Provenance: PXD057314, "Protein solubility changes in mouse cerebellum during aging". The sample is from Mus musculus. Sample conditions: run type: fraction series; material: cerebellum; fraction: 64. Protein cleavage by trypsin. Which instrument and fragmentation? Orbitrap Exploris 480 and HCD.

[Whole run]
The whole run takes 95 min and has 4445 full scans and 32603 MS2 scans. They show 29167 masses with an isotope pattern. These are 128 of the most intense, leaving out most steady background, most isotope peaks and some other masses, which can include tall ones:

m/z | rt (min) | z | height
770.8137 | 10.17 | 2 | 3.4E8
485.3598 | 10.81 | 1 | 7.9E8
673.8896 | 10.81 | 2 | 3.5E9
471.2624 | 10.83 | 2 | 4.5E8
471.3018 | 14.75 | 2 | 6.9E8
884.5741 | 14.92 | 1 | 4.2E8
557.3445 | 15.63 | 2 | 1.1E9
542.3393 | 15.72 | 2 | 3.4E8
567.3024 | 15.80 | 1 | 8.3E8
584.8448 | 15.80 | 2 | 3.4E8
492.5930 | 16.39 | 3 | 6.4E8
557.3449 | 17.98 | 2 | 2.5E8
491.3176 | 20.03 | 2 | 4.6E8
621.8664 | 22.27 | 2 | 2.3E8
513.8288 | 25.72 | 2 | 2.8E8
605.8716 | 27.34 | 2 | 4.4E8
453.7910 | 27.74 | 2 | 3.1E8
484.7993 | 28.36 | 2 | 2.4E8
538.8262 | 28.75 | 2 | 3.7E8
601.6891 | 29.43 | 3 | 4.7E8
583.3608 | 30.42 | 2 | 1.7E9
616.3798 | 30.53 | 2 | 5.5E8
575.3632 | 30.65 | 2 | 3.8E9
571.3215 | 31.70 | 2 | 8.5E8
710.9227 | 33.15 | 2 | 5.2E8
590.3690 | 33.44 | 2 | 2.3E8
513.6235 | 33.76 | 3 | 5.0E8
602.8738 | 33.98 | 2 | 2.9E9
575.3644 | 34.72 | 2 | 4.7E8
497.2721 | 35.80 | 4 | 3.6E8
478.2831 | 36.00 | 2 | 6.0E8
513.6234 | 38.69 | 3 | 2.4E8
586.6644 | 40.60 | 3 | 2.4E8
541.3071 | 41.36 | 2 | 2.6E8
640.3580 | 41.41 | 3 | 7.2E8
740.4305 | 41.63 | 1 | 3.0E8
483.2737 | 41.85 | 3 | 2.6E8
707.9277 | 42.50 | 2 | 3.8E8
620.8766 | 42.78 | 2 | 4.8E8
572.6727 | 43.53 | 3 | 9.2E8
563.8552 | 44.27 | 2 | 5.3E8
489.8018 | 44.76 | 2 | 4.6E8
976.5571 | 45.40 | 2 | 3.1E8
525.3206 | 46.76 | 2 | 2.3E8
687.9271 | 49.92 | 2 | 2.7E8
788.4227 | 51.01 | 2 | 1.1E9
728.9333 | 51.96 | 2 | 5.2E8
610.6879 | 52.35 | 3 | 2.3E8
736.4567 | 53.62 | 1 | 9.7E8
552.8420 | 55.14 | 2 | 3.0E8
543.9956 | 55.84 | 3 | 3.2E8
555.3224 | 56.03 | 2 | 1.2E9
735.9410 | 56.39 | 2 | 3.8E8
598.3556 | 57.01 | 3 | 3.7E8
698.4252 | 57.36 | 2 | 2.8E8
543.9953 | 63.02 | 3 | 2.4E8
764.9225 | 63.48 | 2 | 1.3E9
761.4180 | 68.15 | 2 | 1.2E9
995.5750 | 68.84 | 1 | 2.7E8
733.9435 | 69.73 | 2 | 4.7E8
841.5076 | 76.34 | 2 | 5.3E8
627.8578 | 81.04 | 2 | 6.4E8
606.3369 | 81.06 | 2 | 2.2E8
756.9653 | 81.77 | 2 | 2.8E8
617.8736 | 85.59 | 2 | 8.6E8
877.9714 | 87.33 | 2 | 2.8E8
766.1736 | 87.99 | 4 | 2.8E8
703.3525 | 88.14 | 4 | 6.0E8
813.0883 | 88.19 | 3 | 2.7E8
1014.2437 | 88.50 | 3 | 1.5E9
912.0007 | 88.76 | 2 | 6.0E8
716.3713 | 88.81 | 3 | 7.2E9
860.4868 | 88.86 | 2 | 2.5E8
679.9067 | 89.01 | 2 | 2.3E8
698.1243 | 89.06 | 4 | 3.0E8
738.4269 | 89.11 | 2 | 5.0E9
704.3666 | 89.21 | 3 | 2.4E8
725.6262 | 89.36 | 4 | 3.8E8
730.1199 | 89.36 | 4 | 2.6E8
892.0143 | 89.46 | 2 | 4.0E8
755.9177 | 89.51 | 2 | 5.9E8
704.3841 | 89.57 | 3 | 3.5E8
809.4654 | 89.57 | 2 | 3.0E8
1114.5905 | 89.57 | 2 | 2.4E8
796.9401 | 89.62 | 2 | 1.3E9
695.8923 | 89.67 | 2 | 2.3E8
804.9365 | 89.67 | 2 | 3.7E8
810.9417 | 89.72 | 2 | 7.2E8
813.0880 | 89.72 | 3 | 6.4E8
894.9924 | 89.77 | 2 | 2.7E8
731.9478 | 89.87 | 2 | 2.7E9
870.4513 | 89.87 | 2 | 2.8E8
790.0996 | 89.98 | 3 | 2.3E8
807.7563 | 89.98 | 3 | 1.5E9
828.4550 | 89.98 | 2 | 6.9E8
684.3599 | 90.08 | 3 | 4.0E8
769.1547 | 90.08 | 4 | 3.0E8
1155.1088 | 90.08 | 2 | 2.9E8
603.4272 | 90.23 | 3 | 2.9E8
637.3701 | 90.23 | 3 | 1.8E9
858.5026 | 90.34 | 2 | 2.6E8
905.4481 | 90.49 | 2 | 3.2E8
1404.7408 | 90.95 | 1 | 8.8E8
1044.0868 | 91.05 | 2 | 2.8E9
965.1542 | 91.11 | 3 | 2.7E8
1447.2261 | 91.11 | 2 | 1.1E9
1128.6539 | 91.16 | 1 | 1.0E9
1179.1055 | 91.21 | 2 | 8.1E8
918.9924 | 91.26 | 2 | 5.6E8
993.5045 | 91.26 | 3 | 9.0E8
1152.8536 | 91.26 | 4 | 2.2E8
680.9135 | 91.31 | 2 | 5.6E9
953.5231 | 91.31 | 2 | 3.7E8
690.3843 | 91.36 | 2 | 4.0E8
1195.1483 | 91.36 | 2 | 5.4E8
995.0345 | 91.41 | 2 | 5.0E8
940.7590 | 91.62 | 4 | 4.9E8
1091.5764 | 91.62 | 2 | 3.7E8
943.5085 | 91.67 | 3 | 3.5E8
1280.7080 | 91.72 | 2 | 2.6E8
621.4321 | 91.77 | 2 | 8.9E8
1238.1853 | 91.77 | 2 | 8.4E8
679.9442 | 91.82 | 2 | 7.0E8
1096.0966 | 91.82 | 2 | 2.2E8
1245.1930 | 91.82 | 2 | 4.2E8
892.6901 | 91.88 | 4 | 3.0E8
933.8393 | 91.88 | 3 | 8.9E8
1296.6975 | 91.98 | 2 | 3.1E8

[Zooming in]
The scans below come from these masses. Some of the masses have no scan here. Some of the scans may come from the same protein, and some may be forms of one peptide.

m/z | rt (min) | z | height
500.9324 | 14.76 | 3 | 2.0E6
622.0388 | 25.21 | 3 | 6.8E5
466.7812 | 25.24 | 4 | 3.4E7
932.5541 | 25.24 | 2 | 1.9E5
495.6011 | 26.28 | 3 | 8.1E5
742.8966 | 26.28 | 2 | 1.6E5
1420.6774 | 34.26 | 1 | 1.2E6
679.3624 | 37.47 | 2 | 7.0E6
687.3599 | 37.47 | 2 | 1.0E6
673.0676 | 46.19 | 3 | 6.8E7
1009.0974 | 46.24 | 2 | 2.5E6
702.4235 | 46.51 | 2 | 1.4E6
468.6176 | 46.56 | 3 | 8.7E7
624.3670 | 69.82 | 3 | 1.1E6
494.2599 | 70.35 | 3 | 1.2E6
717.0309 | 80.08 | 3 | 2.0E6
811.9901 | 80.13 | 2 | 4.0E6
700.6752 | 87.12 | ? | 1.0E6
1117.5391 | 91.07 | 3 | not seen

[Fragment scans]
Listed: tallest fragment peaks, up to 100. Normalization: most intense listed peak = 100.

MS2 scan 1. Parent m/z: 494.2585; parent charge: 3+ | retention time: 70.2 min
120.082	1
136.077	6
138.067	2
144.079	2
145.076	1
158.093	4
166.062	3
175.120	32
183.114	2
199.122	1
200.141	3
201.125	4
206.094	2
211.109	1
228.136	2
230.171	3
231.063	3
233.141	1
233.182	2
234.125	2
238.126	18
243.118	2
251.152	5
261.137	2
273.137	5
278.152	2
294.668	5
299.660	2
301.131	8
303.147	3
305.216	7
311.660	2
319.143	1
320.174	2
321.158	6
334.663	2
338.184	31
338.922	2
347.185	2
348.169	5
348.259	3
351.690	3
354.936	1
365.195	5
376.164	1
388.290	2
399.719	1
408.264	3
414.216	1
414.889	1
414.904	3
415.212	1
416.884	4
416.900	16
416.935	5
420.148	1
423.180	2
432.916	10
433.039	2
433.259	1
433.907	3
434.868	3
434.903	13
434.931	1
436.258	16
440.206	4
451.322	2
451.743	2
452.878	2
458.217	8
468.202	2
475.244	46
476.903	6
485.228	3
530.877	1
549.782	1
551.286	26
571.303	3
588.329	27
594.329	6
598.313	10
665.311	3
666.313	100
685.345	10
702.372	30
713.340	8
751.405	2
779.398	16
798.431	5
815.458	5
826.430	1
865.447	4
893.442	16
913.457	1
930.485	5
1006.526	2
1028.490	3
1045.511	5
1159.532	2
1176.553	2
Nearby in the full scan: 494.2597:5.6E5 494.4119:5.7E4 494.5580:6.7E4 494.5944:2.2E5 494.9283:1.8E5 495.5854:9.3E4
Proposed peptides:
  (+304.21)-MDDLNLHYR 99%
Source protein: SPRY domain containing 3 (Spryd3, E9Q9B3)
Peak annotations: 666.313 = b3, 475.244 = y3, 175.120 = y1, 338.184 = y2, 702.372 = y5, 588.329 = y4, 551.286 = b2, 238.126 = y3(2+), 779.398 = b4, 436.258 = b1, 893.442 = b5, 685.345 = y5-NH3, 458.217 = y3-NH3, 301.131 = internal HY, 305.216 = whole tag, 321.158 = y2-NH3, 136.077 = Y immonium, 815.458 = y6, 930.485 = y7, 798.431 = y6-NH3, 1045.511 = y8, 251.152 = internal LH, 365.195 = internal NLH, 273.137 = internal HY-CO, 294.668 = y4(2+), 865.447 = a5, 158.093 = y1-NH3, 200.141 = internal LN-CO, 231.063 = internal DD, 571.303 = y4-NH3, 1028.490 = y8-NH3, 408.264 = a1, 351.690 = y5(2+), 228.136 = internal LN, 751.405 = a4, 320.174 = y2-H2O, 1006.526 = b6, 414.216 = internal LHY, 913.457 = y7-NH3, 399.719 = y6-NH3(2+)

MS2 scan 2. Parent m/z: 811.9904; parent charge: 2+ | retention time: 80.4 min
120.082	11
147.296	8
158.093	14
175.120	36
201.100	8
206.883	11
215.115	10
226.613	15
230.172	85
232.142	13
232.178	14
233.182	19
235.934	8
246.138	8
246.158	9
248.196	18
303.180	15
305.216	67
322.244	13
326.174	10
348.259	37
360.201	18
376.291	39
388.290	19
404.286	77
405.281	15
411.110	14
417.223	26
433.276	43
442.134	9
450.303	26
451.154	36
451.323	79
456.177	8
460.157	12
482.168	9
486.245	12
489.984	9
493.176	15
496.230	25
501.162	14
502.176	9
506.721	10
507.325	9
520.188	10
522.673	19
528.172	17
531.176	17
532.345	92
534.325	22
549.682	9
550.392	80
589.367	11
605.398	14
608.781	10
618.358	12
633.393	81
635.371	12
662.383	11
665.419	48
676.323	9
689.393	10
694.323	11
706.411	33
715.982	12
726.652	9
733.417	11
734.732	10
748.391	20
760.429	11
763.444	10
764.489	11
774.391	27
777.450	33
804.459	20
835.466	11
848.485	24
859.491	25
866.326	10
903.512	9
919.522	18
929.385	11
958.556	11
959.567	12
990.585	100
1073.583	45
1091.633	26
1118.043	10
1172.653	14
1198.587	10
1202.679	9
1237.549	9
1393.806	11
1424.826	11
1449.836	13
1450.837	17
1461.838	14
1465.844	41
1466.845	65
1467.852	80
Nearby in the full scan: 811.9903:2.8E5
Proposed peptides:
  (+304.21)-VQTPEVDVK(+304.21) 99%
Source protein: AHNAK nucleoprotein (Ahnak, E9Q616)
Peak annotations: 990.585 = y6, 532.345 = b2, 633.393 = b3, 550.392 = y2, 451.323 = y1, 404.286 = b1, 305.216 = whole tag, 665.419 = y3, 1073.583 = b7, 376.291 = a1, 1091.633 = y7, 859.491 = b5, 1172.653 = b8, 605.398 = a3, 959.567 = b6+i, 958.556 = b6, 764.489 = y4, 326.174 = internal PEV

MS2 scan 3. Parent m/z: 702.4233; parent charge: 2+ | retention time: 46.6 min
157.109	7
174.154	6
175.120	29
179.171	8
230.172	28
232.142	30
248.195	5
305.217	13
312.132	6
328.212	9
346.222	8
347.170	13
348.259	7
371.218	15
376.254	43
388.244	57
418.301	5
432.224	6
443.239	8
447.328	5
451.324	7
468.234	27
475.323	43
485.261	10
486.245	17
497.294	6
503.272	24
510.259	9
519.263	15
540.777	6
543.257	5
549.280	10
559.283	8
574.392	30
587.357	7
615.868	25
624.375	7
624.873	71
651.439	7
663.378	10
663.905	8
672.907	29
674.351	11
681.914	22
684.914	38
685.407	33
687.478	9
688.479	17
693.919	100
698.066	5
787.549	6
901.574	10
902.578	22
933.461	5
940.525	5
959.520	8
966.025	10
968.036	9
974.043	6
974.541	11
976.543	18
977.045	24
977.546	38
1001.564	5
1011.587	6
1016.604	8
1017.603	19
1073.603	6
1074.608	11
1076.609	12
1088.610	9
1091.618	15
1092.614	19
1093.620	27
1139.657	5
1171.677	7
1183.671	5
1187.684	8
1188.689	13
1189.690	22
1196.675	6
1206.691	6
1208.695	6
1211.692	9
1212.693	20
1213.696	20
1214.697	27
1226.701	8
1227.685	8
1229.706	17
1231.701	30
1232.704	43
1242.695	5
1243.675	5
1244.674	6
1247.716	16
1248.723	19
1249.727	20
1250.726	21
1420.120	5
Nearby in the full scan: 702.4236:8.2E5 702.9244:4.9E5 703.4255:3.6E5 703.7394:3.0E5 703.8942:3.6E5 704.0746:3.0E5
Proposed peptides:
  (+304.21)-AVVIVDDRGR 99%
Source protein: Non-POU domain-containing octamer-binding protein (Nono, Q99K48) (or a close relative)
Peak annotations: 388.244 = y3, 376.254 = b1, 475.323 = b2, 232.142 = y2, 574.392 = b3, 175.120 = y1, 1214.697 = b9-NH3+2i, 503.272 = y4, 1213.696 = b9-NH3+i, 1212.693 = b9-NH3, 486.245 = y4-NH3, 371.218 = y3-NH3, 305.217 = whole tag, 485.261 = y4-H2O, 901.574 = b6, 687.478 = b4, 1016.604 = b7, 157.109 = y1-H2O, 348.259 = a1, 447.328 = a2

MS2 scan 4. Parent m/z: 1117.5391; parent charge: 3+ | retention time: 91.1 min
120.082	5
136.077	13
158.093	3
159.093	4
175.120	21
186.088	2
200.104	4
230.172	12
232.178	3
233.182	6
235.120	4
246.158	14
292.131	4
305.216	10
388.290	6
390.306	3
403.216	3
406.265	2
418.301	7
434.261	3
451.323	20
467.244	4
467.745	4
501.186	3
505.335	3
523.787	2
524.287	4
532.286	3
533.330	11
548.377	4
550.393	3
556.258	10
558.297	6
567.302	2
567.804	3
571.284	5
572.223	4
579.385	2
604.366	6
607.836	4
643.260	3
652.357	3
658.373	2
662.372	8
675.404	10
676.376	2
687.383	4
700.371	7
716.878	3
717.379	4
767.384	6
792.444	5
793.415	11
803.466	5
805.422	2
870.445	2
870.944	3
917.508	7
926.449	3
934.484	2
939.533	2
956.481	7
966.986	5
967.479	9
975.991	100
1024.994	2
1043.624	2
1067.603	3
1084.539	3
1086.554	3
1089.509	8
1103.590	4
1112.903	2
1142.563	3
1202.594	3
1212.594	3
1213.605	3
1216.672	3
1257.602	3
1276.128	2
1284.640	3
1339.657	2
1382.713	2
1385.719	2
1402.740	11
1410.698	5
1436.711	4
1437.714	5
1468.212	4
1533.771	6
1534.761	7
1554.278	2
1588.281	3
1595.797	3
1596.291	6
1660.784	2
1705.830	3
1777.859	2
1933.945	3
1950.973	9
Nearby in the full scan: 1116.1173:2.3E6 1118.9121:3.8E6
Proposed peptides:
  (+304.21)-EVEMYQGAAQYENPPHIYALADSMYR 99%
Source protein: Unconventional myosin-Ie (Myo1e, E9Q634)
Peak annotations: 175.120 = y1, 136.077 = Y immonium, 533.330 = b2, 793.415 = b4, 305.216 = whole tag, 556.258 = y4, 1089.509 = y9, 662.372 = b3, 1534.761 = y13+i, 956.481 = b5, 1533.771 = y13, 767.384 = y13(2+), 1437.714 = y12+i, 1436.711 = y12, 235.120 = y3(2+), 200.104 = internal GAA, 1084.539 = b6, 434.261 = b1, 158.093 = y1-NH3, 1213.605 = b8+i, 1202.594 = y10, 505.335 = a2, 1212.594 = b8, 926.449 = y8, 1339.657 = y11, 406.265 = a1

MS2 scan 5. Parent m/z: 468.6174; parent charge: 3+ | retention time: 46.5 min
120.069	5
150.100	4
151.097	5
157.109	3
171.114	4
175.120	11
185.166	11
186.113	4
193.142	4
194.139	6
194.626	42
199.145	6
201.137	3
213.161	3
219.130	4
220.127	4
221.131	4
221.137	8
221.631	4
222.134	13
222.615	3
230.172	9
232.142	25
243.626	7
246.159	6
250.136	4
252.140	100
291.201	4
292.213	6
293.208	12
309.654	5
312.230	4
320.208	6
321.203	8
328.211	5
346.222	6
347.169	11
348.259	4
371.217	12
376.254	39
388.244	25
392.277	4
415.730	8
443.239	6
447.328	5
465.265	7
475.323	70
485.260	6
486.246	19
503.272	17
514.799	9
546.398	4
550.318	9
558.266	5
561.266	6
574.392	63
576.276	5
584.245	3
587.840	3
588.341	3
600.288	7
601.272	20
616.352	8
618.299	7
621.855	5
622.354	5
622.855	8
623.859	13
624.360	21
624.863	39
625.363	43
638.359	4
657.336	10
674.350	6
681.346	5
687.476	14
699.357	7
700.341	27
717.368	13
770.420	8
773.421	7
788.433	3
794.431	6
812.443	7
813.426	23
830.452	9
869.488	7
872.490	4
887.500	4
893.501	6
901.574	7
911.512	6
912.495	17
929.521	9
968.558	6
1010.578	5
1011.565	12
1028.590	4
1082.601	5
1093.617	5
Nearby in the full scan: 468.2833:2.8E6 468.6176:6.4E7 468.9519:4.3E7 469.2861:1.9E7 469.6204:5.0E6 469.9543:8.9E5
Same neutral mass as scan 3, at another charge and at about the same time. The peaks in common include scan 3's b2, b3, b4, b6, y1, y2, y3 and y4.
Proposed peptides:
  (+304.21)-AVVIVDDRGR 99%
Source protein: Non-POU domain-containing octamer-binding protein (Nono, Q99K48) (or a close relative)
Peak annotations: 252.140 = y4(2+), 475.323 = b2, 574.392 = b3, 194.626 = y3(2+), 376.254 = b1, 700.341 = y6-NH3, 232.142 = y2, 388.244 = y3, 813.426 = y7-NH3, 601.272 = y5-NH3, 486.246 = y4-NH3, 503.272 = y4, 912.495 = y8-NH3, 687.476 = b4, 717.368 = y6, 371.217 = y3-NH3, 1011.565 = y9-NH3, 175.120 = y1, 185.166 = internal VI-CO, 929.521 = y8, 514.799 = y9(2+), 830.452 = y7, 415.730 = y7(2+), 600.288 = y5-H2O, 901.574 = b6, 465.265 = y8(2+), 812.443 = y7-H2O, 699.357 = y6-H2O, 618.299 = y5, 243.626 = y4-NH3(2+), 485.260 = y4-H2O, 199.145 = internal VV, 911.512 = y8-H2O, 447.328 = a2, 1010.578 = y9-H2O, 309.654 = y5(2+), 546.398 = a3, 348.259 = a1, 312.230 = internal VVI, 186.113 = y3-NH3(2+), 1028.590 = y9, 157.109 = y1-H2O, 213.161 = internal VI

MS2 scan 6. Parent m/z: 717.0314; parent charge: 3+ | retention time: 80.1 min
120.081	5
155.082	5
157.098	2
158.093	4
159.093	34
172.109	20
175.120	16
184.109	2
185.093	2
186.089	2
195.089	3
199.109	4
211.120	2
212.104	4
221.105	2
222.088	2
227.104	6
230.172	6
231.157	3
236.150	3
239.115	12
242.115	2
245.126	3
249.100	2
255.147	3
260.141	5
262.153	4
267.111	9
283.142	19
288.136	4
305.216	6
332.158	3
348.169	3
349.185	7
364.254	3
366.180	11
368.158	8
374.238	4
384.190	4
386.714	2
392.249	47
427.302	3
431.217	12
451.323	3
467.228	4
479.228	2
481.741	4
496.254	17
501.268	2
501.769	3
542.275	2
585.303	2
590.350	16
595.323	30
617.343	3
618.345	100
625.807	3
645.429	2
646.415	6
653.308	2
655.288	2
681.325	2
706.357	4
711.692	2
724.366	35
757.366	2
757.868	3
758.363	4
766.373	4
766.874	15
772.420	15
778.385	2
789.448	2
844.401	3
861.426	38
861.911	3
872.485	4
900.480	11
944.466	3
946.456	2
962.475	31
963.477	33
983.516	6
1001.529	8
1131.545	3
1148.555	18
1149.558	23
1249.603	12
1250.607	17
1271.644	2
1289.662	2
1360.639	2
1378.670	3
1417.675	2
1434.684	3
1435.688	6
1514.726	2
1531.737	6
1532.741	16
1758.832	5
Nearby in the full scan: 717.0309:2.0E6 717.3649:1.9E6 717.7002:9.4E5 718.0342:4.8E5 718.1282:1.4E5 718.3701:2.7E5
Proposed peptides:
  (+304.21)-SPEPGQTWTHEVFSSR 99%
Source protein: AHNAK nucleoprotein (Ahnak, E9Q616)
Peak annotations: 618.345 = b3, 392.249 = b1, 861.426 = y7, 724.366 = y6, 159.093 = W immonium, 963.477 = y8+i, 962.475 = y8, 595.323 = y5, 1149.558 = y9+i, 283.142 = internal PGQ, 1148.555 = y9, 496.254 = y4, 1250.607 = y10+i, 175.120 = y1, 590.350 = a3, 772.420 = b5, 239.115 = internal TH, 431.217 = y7(2+), 1249.603 = y10, 900.480 = b6, 366.180 = internal HEV, 267.111 = internal HE, 1001.529 = b7, 368.158 = internal THE, 349.185 = y3, 227.104 = internal PE, 1531.737 = y13, 983.516 = b7-H2O, 305.216 = whole tag, 155.082 = internal PG, 260.141 = internal TW-CO, 120.081 = F immonium, 262.153 = y2, 384.190 = internal PGQT, 158.093 = y1-NH3, 199.109 = internal PE-CO, 766.373 = y13(2+), 467.228 = internal THEV, 872.485 = a6, 758.363 = y13-H2O(2+)+2i, 288.136 = internal TW, 481.741 = y8(2+), 706.357 = y6-H2O, 944.466 = b14(2+), 245.126 = y2-NH3, 757.868 = y13-H2O(2+)+i, 348.169 = internal HEV-H2O, 332.158 = y3-NH3, 1434.684 = y12, 364.254 = a1, 844.401 = y7-NH3, 1360.639 = y11-NH3, 249.100 = internal HE-H2O, 186.089 = internal GQ, 211.120 = internal TH-CO, 221.105 = internal TH-H2O, 479.228 = y4-NH3, 757.366 = y13-H2O(2+)

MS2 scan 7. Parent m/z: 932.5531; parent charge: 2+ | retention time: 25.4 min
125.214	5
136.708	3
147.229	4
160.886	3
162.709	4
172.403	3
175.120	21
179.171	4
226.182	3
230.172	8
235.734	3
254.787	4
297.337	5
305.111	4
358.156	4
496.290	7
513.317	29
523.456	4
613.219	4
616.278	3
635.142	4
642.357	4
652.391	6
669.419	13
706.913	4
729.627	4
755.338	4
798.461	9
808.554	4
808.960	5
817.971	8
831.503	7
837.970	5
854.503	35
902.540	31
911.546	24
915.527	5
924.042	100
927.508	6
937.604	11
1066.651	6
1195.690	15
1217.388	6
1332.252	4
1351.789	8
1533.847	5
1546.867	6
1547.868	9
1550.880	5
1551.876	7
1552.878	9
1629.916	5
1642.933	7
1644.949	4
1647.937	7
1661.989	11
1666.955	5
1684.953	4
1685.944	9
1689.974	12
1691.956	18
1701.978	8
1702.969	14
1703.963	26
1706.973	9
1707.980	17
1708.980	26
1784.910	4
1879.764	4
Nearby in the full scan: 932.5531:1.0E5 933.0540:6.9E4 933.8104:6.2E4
Proposed peptides:
  (+304.21)-AK(+304.21)EEERPQIR 99%
Source protein: Unconventional myosin-Va (Myo5a, Q99104)
Peak annotations: 924.042 = precursor-NH3(2+), 513.317 = y4, 175.120 = y1, 1195.690 = b5, 669.419 = y5, 1689.974 = b9, 1661.989 = a9, 937.604 = b3, 798.461 = y6, 1351.789 = b6, 496.290 = y4-NH3, 1066.651 = b4, 927.508 = y7, 652.391 = y5-NH3, 808.554 = b2

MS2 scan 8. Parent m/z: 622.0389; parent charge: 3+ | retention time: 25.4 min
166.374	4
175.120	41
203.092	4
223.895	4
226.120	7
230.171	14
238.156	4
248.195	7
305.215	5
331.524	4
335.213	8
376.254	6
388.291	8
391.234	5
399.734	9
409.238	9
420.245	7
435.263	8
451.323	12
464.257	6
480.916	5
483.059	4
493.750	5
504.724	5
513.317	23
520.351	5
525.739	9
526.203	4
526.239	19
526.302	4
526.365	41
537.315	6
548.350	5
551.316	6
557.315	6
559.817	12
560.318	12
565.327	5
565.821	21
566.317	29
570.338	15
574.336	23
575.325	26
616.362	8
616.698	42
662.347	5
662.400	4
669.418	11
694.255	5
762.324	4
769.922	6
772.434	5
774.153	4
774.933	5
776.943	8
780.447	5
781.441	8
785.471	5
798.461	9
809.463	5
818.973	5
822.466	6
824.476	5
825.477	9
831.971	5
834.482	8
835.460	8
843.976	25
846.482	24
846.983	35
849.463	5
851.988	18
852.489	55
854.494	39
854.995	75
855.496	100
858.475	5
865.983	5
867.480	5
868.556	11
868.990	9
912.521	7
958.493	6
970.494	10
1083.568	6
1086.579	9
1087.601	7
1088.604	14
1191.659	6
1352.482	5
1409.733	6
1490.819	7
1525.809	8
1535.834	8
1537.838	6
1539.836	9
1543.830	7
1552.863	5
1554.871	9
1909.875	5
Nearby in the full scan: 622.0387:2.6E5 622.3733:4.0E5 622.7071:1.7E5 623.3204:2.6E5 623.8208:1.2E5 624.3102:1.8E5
The same neutral mass as scan 7, in a different charge state and at about the same time. Shared peaks include that scan's y1, y4, y5 and y6.
Proposed peptides:
  (+304.21)-AK(+304.21)EEERPQIR 90%
Source protein: Unconventional myosin-Va (Myo5a, Q99104)
Peak annotations: 175.120 = y1, 513.317 = y4, 669.418 = y5, 798.461 = y6, 399.734 = y6(2+), 335.213 = y5(2+), 616.362 = precursor-NH3(3+), 781.441 = y6-NH3, 376.254 = b1, 464.257 = y7(2+), 305.215 = whole tag, 780.447 = y6-H2O

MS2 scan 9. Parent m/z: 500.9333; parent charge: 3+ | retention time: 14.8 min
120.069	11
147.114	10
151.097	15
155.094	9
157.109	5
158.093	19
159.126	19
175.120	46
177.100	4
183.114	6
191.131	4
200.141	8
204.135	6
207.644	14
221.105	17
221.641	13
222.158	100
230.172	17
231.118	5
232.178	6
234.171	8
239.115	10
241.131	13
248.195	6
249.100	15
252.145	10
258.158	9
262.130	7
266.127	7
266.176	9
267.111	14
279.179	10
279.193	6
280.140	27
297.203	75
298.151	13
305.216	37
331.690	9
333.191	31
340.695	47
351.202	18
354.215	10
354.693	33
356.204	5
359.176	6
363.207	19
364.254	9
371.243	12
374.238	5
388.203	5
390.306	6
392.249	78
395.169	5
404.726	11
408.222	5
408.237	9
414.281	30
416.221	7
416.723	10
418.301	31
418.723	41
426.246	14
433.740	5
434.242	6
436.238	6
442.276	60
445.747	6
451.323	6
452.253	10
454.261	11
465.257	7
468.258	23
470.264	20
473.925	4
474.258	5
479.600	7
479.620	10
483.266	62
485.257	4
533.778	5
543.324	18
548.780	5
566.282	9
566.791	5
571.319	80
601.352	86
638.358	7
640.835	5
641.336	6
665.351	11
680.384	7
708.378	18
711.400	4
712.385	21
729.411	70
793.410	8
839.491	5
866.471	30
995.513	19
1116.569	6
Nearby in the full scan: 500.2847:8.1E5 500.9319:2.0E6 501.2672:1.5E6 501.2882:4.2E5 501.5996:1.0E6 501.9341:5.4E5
Proposed peptides:
  (+304.21)-HEHQVMLM(+15.99)R 80%
  (+304.21)-HEHQVM(+15.99)LMR 20%
Same sequence; the site is what is uncertain.
Source protein: Non-POU domain-containing octamer-binding protein (Nono, Q99K48)
Peak annotations for the leading candidate: 601.352 = y5-CH4SO, 571.319 = b2, 729.411 = y6-CH4SO, 442.276 = b1, 175.120 = y1, 418.723 = b4(2+), 305.216 = whole tag, 354.693 = b3(2+), 414.281 = a1, 866.471 = y7-CH4SO, 468.258 = b5(2+), 995.513 = y8-CH4SO, 158.093 = y1-NH3, 543.324 = a2, 708.378 = b3, 221.641 = b1(2+), 371.243 = y3-CH4SO, 665.351 = y5, 566.282 = y4, 258.158 = y2-CH4SO, 793.410 = y6, 479.600 = precursor-CH4SO(3+), 680.384 = a3, 359.176 = internal QVM, 533.778 = b6(2+), 157.109 = y1-H2O, 395.169 = internal EHQ

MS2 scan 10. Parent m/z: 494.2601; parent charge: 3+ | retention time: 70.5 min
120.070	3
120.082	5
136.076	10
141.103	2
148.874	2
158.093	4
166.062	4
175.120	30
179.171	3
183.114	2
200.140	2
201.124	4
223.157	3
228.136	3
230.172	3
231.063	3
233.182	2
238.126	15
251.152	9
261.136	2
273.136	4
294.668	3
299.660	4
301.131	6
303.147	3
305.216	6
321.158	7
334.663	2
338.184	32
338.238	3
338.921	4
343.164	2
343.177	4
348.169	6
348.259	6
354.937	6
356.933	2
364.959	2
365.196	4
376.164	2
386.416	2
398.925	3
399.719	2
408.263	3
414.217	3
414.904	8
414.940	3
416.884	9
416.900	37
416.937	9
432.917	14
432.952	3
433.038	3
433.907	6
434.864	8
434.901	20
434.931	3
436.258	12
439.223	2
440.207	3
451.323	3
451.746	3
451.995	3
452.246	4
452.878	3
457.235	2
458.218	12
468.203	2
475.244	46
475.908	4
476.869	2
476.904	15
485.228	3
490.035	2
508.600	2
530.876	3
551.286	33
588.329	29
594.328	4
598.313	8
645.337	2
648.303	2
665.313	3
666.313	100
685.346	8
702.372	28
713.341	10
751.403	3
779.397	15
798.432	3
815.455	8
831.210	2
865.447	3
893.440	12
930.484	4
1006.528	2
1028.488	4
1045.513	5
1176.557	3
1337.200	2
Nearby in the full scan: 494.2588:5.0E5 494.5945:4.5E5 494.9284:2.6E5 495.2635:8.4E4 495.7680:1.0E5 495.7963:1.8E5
Same precursor as scan 1 and at about the same time. Recurring here: scan 1's y3, y3(2+), y4, y4(2+), y5, y6, y7 and y8.
Proposed peptides:
  (+304.21)-MDDLNLHYR 99%
Source protein: SPRY domain containing 3 (Spryd3, E9Q9B3)
Peak annotations: 666.313 = b3, 475.244 = y3, 551.286 = b2, 338.184 = y2, 175.120 = y1, 588.329 = y4, 702.372 = y5, 238.126 = y3(2+), 779.397 = b4, 893.440 = b5, 436.258 = b1, 458.218 = y3-NH3, 136.076 = Y immonium, 251.152 = internal LH, 685.346 = y5-NH3, 815.455 = y6, 321.158 = y2-NH3, 305.216 = whole tag, 301.131 = internal HY, 1045.513 = y8, 273.136 = internal HY-CO, 158.093 = y1-NH3, 930.484 = y7, 365.196 = internal NLH, 343.177 = y5-NH3(2+), 1028.488 = y8-NH3, 798.432 = y6-NH3, 294.668 = y4(2+), 228.136 = internal LN, 231.063 = internal DD, 408.263 = a1, 751.403 = a4, 414.217 = internal LHY, 865.447 = a5, 223.157 = internal LH-CO, 1006.528 = b6, 399.719 = y6-NH3(2+), 200.140 = internal LN-CO, 343.164 = internal DLN, 648.303 = b3-H2O, 457.235 = y7-NH3(2+)

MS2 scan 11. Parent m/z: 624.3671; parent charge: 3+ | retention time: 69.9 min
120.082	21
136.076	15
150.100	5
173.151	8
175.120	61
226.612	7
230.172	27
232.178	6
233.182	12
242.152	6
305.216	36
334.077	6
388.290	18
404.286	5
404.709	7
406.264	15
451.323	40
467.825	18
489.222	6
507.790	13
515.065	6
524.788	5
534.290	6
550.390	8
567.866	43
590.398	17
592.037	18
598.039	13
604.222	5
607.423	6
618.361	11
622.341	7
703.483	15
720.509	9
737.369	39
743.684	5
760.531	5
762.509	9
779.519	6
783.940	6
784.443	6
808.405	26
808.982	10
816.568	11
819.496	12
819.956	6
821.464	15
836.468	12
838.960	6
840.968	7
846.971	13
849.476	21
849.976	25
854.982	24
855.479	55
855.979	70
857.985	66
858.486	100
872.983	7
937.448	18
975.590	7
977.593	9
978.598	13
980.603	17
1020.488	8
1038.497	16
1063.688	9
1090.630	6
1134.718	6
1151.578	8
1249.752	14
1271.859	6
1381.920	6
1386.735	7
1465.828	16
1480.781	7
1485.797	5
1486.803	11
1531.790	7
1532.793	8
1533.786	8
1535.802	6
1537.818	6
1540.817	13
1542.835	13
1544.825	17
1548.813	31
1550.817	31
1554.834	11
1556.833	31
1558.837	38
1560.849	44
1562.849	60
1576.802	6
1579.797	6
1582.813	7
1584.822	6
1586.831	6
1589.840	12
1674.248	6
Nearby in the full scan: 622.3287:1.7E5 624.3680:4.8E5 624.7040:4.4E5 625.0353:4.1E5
Proposed peptides:
  (+304.21)-TSEDAETLLK(+304.21)R 99%
Source protein: Protein FAM184B (Fam184b, Q0KK56)
Peak annotations: 175.120 = y1, 567.866 = y7(2+), 737.369 = b4, 305.216 = whole tag, 808.405 = b5, 937.448 = b6, 467.825 = y5(2+), 590.398 = y2-NH3, 1465.828 = y10, 1038.497 = b7, 406.264 = b1, 703.483 = y3-NH3, 1249.752 = y8, 618.361 = precursor-H2O(3+), 816.568 = y4-NH3, 720.509 = y3, 1063.688 = y6, 1151.578 = b8, 1020.488 = b7-H2O, 622.341 = b3, 1134.718 = y7, 607.423 = y2, 760.531 = internal TLLK(+304.21)

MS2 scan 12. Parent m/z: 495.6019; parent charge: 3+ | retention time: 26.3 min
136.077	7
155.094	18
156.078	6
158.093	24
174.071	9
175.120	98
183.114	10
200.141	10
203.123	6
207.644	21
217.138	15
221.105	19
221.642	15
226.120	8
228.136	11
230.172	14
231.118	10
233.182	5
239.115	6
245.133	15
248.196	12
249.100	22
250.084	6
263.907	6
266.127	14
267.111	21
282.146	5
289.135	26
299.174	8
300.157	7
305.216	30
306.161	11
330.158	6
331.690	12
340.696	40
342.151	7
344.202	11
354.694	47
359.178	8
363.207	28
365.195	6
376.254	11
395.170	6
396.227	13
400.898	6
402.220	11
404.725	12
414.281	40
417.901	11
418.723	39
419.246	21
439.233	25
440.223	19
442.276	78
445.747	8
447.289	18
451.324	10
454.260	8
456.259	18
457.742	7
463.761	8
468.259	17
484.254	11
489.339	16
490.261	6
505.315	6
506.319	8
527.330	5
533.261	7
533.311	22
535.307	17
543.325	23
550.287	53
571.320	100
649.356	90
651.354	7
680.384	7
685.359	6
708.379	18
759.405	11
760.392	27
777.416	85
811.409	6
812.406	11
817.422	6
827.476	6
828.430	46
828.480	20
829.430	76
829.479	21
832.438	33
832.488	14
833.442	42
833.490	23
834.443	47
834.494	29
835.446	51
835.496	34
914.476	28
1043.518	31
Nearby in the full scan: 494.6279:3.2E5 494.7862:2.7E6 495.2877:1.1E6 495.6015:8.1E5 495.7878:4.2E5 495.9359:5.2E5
Proposed peptides:
  (+304.21)-HEHQVMLMR 99%
Source protein: Non-POU domain-containing octamer-binding protein (Nono, Q99K48)
Peak annotations: 571.320 = b2, 175.120 = y1, 649.356 = y5, 777.416 = y6, 442.276 = b1, 550.287 = y4, 354.694 = b3(2+), 414.281 = a1, 418.723 = b4(2+), 1043.518 = y8, 305.216 = whole tag, 914.476 = y7, 760.392 = y6-NH3, 289.135 = y2-NH3, 158.093 = y1-NH3, 543.325 = a2, 249.100 = internal EH-H2O, 267.111 = internal EH, 419.246 = y3, 708.379 = b3, 468.259 = b5(2+), 217.138 = internal ML-CO, 245.133 = internal ML, 221.642 = b1(2+), 266.127 = internal HQ, 306.161 = y2, 402.220 = y3-NH3, 344.202 = internal VML, 228.136 = internal QV, 231.118 = internal VM, 200.141 = internal QV-CO, 359.178 = internal QVM, 457.742 = y7(2+), 680.384 = a3, 533.261 = y4-NH3, 365.195 = internal HQV, 203.123 = internal VM-CO, 239.115 = internal EH-CO, 395.170 = internal EHQ

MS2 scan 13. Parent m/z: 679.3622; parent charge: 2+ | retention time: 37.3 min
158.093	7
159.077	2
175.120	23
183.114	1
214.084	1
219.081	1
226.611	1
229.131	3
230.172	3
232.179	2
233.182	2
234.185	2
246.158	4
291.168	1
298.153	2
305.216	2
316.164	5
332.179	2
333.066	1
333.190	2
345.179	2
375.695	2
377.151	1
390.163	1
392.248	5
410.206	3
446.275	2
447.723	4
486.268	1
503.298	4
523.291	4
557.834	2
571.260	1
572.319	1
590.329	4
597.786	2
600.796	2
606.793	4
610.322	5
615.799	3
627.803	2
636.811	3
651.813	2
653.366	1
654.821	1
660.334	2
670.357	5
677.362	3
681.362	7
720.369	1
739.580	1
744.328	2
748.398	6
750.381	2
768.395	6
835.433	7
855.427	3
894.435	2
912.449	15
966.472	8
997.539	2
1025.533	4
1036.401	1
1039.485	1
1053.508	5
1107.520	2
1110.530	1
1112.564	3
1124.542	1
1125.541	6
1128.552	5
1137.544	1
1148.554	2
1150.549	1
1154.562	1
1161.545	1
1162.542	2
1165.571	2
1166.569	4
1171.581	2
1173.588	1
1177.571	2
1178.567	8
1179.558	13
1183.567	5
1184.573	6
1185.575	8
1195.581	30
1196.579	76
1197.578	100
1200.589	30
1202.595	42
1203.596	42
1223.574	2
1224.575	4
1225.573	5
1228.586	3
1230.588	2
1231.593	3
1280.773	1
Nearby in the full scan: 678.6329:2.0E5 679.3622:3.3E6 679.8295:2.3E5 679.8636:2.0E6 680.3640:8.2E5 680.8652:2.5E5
Proposed peptides:
  (+304.21)-SMSASSGLSAR 99%
Source protein: Serine/threonine-protein kinase MRCK alpha (Cdc42bpa, Q3UU96)
Peak annotations: 175.120 = y1, 912.449 = b7, 966.472 = y10, 158.093 = y1-NH3, 681.362 = b4, 835.433 = y9, 748.398 = y8, 768.395 = b5, 610.322 = b3, 670.357 = precursor-H2O(2+), 392.248 = b1, 316.164 = y3-NH3, 523.291 = b2, 1025.533 = b8, 503.298 = y5, 246.158 = y2, 590.329 = y6, 677.362 = y7, 229.131 = y2-NH3, 855.427 = b6, 1112.564 = b9, 305.216 = whole tag, 997.539 = a8, 333.190 = y3, 750.381 = b5-H2O, 345.179 = internal SSGL, 660.334 = y7-NH3, 446.275 = y4, 894.435 = b7-H2O, 653.366 = a4, 486.268 = y5-NH3, 572.319 = y6-H2O, 377.151 = internal MSAS

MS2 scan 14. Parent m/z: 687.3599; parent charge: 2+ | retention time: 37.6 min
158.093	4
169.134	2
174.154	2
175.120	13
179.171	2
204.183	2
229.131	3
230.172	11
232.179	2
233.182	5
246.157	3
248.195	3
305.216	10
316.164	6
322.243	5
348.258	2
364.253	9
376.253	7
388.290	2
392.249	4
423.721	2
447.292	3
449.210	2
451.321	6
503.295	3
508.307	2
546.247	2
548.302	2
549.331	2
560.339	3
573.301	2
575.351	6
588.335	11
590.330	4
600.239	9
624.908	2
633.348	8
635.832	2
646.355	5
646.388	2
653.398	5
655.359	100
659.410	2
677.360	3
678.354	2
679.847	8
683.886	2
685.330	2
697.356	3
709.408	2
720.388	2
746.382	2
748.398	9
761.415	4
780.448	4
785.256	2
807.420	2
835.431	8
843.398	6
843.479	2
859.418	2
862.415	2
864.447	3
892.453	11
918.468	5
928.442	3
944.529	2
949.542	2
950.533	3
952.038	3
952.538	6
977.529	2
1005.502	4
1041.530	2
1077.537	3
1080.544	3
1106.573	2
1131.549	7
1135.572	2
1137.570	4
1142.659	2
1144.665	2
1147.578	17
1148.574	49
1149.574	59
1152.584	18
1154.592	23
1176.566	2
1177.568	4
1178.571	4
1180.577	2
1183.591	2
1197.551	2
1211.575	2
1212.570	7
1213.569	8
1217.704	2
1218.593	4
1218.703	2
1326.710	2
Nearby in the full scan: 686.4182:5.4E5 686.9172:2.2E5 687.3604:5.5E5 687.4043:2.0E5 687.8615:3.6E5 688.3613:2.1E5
Relative to scan 13, this peptide measures about 16.00 Da heavier. The peaks in common include scan 13's b1, y1, y2, y5, y6, y7, y8 and y9. Shifted by that mass: scan 13's b4 to 697.356, b7 to 928.442, b8 to 1041.530.
Proposed peptides:
  (+304.21)-SM(+15.99)SASSGLSAR 90%
Source protein: Serine/threonine-protein kinase MRCK alpha (Cdc42bpa, Q3UU96)
Peak annotations: 655.359 = precursor-CH4SO(2+), 175.120 = y1, 305.216 = whole tag, 364.253 = a1, 748.398 = y8, 835.431 = y9, 316.164 = y3-NH3, 918.468 = y10-CH4SO, 590.330 = y6, 392.249 = b1, 158.093 = y1-NH3, 864.447 = b7-CH4SO, 503.295 = y5, 677.360 = y7, 246.157 = y2, 928.442 = b7, 697.356 = b4, 229.131 = y2-NH3, 720.388 = b5-CH4SO, 678.354 = precursor-H2O(2+), 1041.530 = b8, 573.301 = y6-NH3, 977.529 = b8-CH4SO, 807.420 = b6-CH4SO

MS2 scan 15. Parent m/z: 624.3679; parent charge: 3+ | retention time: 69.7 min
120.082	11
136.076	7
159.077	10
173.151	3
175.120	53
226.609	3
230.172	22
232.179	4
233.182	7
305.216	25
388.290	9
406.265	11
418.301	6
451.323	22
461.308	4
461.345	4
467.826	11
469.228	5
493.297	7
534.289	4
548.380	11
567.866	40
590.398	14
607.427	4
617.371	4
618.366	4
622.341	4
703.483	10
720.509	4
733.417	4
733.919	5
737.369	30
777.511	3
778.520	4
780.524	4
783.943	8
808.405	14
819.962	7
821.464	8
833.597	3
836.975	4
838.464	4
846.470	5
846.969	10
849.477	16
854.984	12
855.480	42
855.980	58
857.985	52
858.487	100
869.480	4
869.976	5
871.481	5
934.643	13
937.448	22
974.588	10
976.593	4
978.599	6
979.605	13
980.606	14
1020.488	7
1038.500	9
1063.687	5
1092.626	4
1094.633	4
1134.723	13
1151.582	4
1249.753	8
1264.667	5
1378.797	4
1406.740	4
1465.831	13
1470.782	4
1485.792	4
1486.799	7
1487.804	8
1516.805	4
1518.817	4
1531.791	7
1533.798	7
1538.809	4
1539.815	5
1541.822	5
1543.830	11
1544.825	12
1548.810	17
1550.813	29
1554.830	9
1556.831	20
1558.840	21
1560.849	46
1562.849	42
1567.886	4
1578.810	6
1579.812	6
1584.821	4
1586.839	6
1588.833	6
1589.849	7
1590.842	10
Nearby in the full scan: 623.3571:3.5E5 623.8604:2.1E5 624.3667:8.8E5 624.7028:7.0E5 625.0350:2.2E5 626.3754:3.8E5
The same precursor as scan 11 and at about the same time. The peaks in common include scan 11's y2, y3, y5(2+), y6, y7, y7(2+), y8 and y10.
Proposed peptides:
  (+304.21)-TSEDAETLLK(+304.21)R 99%
Source protein: Protein FAM184B (Fam184b, Q0KK56)
Peak annotations: 175.120 = y1, 567.866 = y7(2+), 737.369 = b4, 305.216 = whole tag, 937.448 = b6, 808.405 = b5, 590.398 = y2-NH3, 1465.831 = y10, 934.643 = y5, 1134.723 = y7, 406.265 = b1, 467.826 = y5(2+), 703.483 = y3-NH3, 1038.500 = b7, 1249.753 = y8, 1020.488 = b7-H2O, 493.297 = b2, 1264.667 = b9, 733.919 = y10(2+)+i, 1063.687 = y6, 607.427 = y2, 1378.797 = y9, 720.509 = y3, 622.341 = b3, 733.417 = y10(2+), 618.366 = precursor-H2O(3+), 1151.582 = b8, 833.597 = y4

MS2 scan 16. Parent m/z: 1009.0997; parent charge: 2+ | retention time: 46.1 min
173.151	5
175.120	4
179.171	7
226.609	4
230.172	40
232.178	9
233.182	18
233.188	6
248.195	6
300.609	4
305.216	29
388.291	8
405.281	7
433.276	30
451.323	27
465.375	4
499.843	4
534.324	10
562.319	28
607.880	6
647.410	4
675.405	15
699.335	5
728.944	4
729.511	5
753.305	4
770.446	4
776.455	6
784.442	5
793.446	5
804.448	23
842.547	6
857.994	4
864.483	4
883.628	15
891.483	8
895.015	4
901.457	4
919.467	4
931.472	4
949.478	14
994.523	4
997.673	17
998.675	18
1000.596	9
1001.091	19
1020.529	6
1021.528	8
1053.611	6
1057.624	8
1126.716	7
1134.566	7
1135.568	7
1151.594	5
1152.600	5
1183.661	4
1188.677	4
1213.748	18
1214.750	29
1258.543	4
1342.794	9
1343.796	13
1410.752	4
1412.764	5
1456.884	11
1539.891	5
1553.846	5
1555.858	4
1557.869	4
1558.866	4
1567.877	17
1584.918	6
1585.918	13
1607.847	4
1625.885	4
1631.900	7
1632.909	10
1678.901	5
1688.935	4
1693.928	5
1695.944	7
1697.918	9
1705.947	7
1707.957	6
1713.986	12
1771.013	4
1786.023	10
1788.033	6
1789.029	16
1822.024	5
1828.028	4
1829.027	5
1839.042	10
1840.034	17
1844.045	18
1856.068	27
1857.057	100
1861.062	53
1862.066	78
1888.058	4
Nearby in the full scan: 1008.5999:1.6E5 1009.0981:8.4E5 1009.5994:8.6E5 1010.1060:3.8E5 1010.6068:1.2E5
Proposed peptides:
  (+304.21)-QELESENK(+304.21)K(+304.21) 99%
Source protein: Unconventional myosin-Va (Myo5a, Q99104) (or a close relative)
Peak annotations: 433.276 = b1, 305.216 = whole tag, 562.319 = b2, 451.323 = y1, 804.448 = b4, 998.675 = y3+i, 1213.748 = y5, 997.673 = y3, 883.628 = y2, 675.405 = b3, 1343.796 = y6+i, 534.324 = a2, 1342.794 = y6, 891.483 = b5, 1021.528 = b6+i, 1135.568 = b7+i, 1134.566 = b7, 1126.716 = y4, 405.281 = a1, 1020.529 = b6, 776.455 = a4, 1584.918 = y8, 647.410 = a3

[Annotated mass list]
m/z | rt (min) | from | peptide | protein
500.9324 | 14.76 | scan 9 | (+304.21)-HEHQVMLM(+15.99)R (site uncertain) | Nono
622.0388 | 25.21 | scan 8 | (+304.21)-AK(+304.21)EEERPQIR | Myo5a
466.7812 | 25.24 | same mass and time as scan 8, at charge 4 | (+304.21)-AK(+304.21)EEERPQIR | Myo5a
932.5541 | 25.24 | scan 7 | (+304.21)-AK(+304.21)EEERPQIR | Myo5a
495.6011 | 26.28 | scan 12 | (+304.21)-HEHQVMLMR | Nono
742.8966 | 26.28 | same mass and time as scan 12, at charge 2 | (+304.21)-HEHQVMLMR | Nono
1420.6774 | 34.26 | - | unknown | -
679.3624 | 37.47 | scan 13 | (+304.21)-SMSASSGLSAR | Cdc42bpa
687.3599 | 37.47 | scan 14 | (+304.21)-SM(+15.99)SASSGLSAR | Cdc42bpa
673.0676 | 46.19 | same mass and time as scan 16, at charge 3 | (+304.21)-QELESENK(+304.21)K(+304.21) | Myo5a (or a close relative)
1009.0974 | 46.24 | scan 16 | (+304.21)-QELESENK(+304.21)K(+304.21) | Myo5a (or a close relative)
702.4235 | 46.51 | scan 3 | (+304.21)-AVVIVDDRGR | Nono (or a close relative)
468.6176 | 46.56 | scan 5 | (+304.21)-AVVIVDDRGR | Nono (or a close relative)
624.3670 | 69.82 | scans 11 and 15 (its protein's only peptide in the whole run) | (+304.21)-TSEDAETLLK(+304.21)R | Fam184b (rests on one peptide)
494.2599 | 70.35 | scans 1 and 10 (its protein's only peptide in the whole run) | (+304.21)-MDDLNLHYR | Spryd3 (rests on one peptide)
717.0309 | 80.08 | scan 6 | (+304.21)-SPEPGQTWTHEVFSSR | Ahnak
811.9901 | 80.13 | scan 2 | (+304.21)-VQTPEVDVK(+304.21) | Ahnak
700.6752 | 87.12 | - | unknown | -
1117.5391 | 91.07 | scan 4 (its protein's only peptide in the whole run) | (+304.21)-EVEMYQGAAQYENPPHIYALADSMYR | Myo1e (rests on one peptide)

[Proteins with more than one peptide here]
- Scans 2 and 6: 2 peptides of AHNAK nucleoprotein (Ahnak, E9Q616). These scans cover residues 94-109 and 3092-3100 of its 5656 residues.
- Scans 3, 5, 9 and 12: 2 peptides of Non-POU domain-containing octamer-binding protein (Nono, Q99K48). These scans cover residues 179-188 and 307-315 of its 473 residues. 1 of the peptides could also come from a close relative.
- Scans 7, 8 and 16: 2 peptides of Unconventional myosin-Va (Myo5a, Q99104). These scans cover residues 1188-1197 and 1209-1217 of its 1853 residues. 1 of the peptides could also come from a close relative.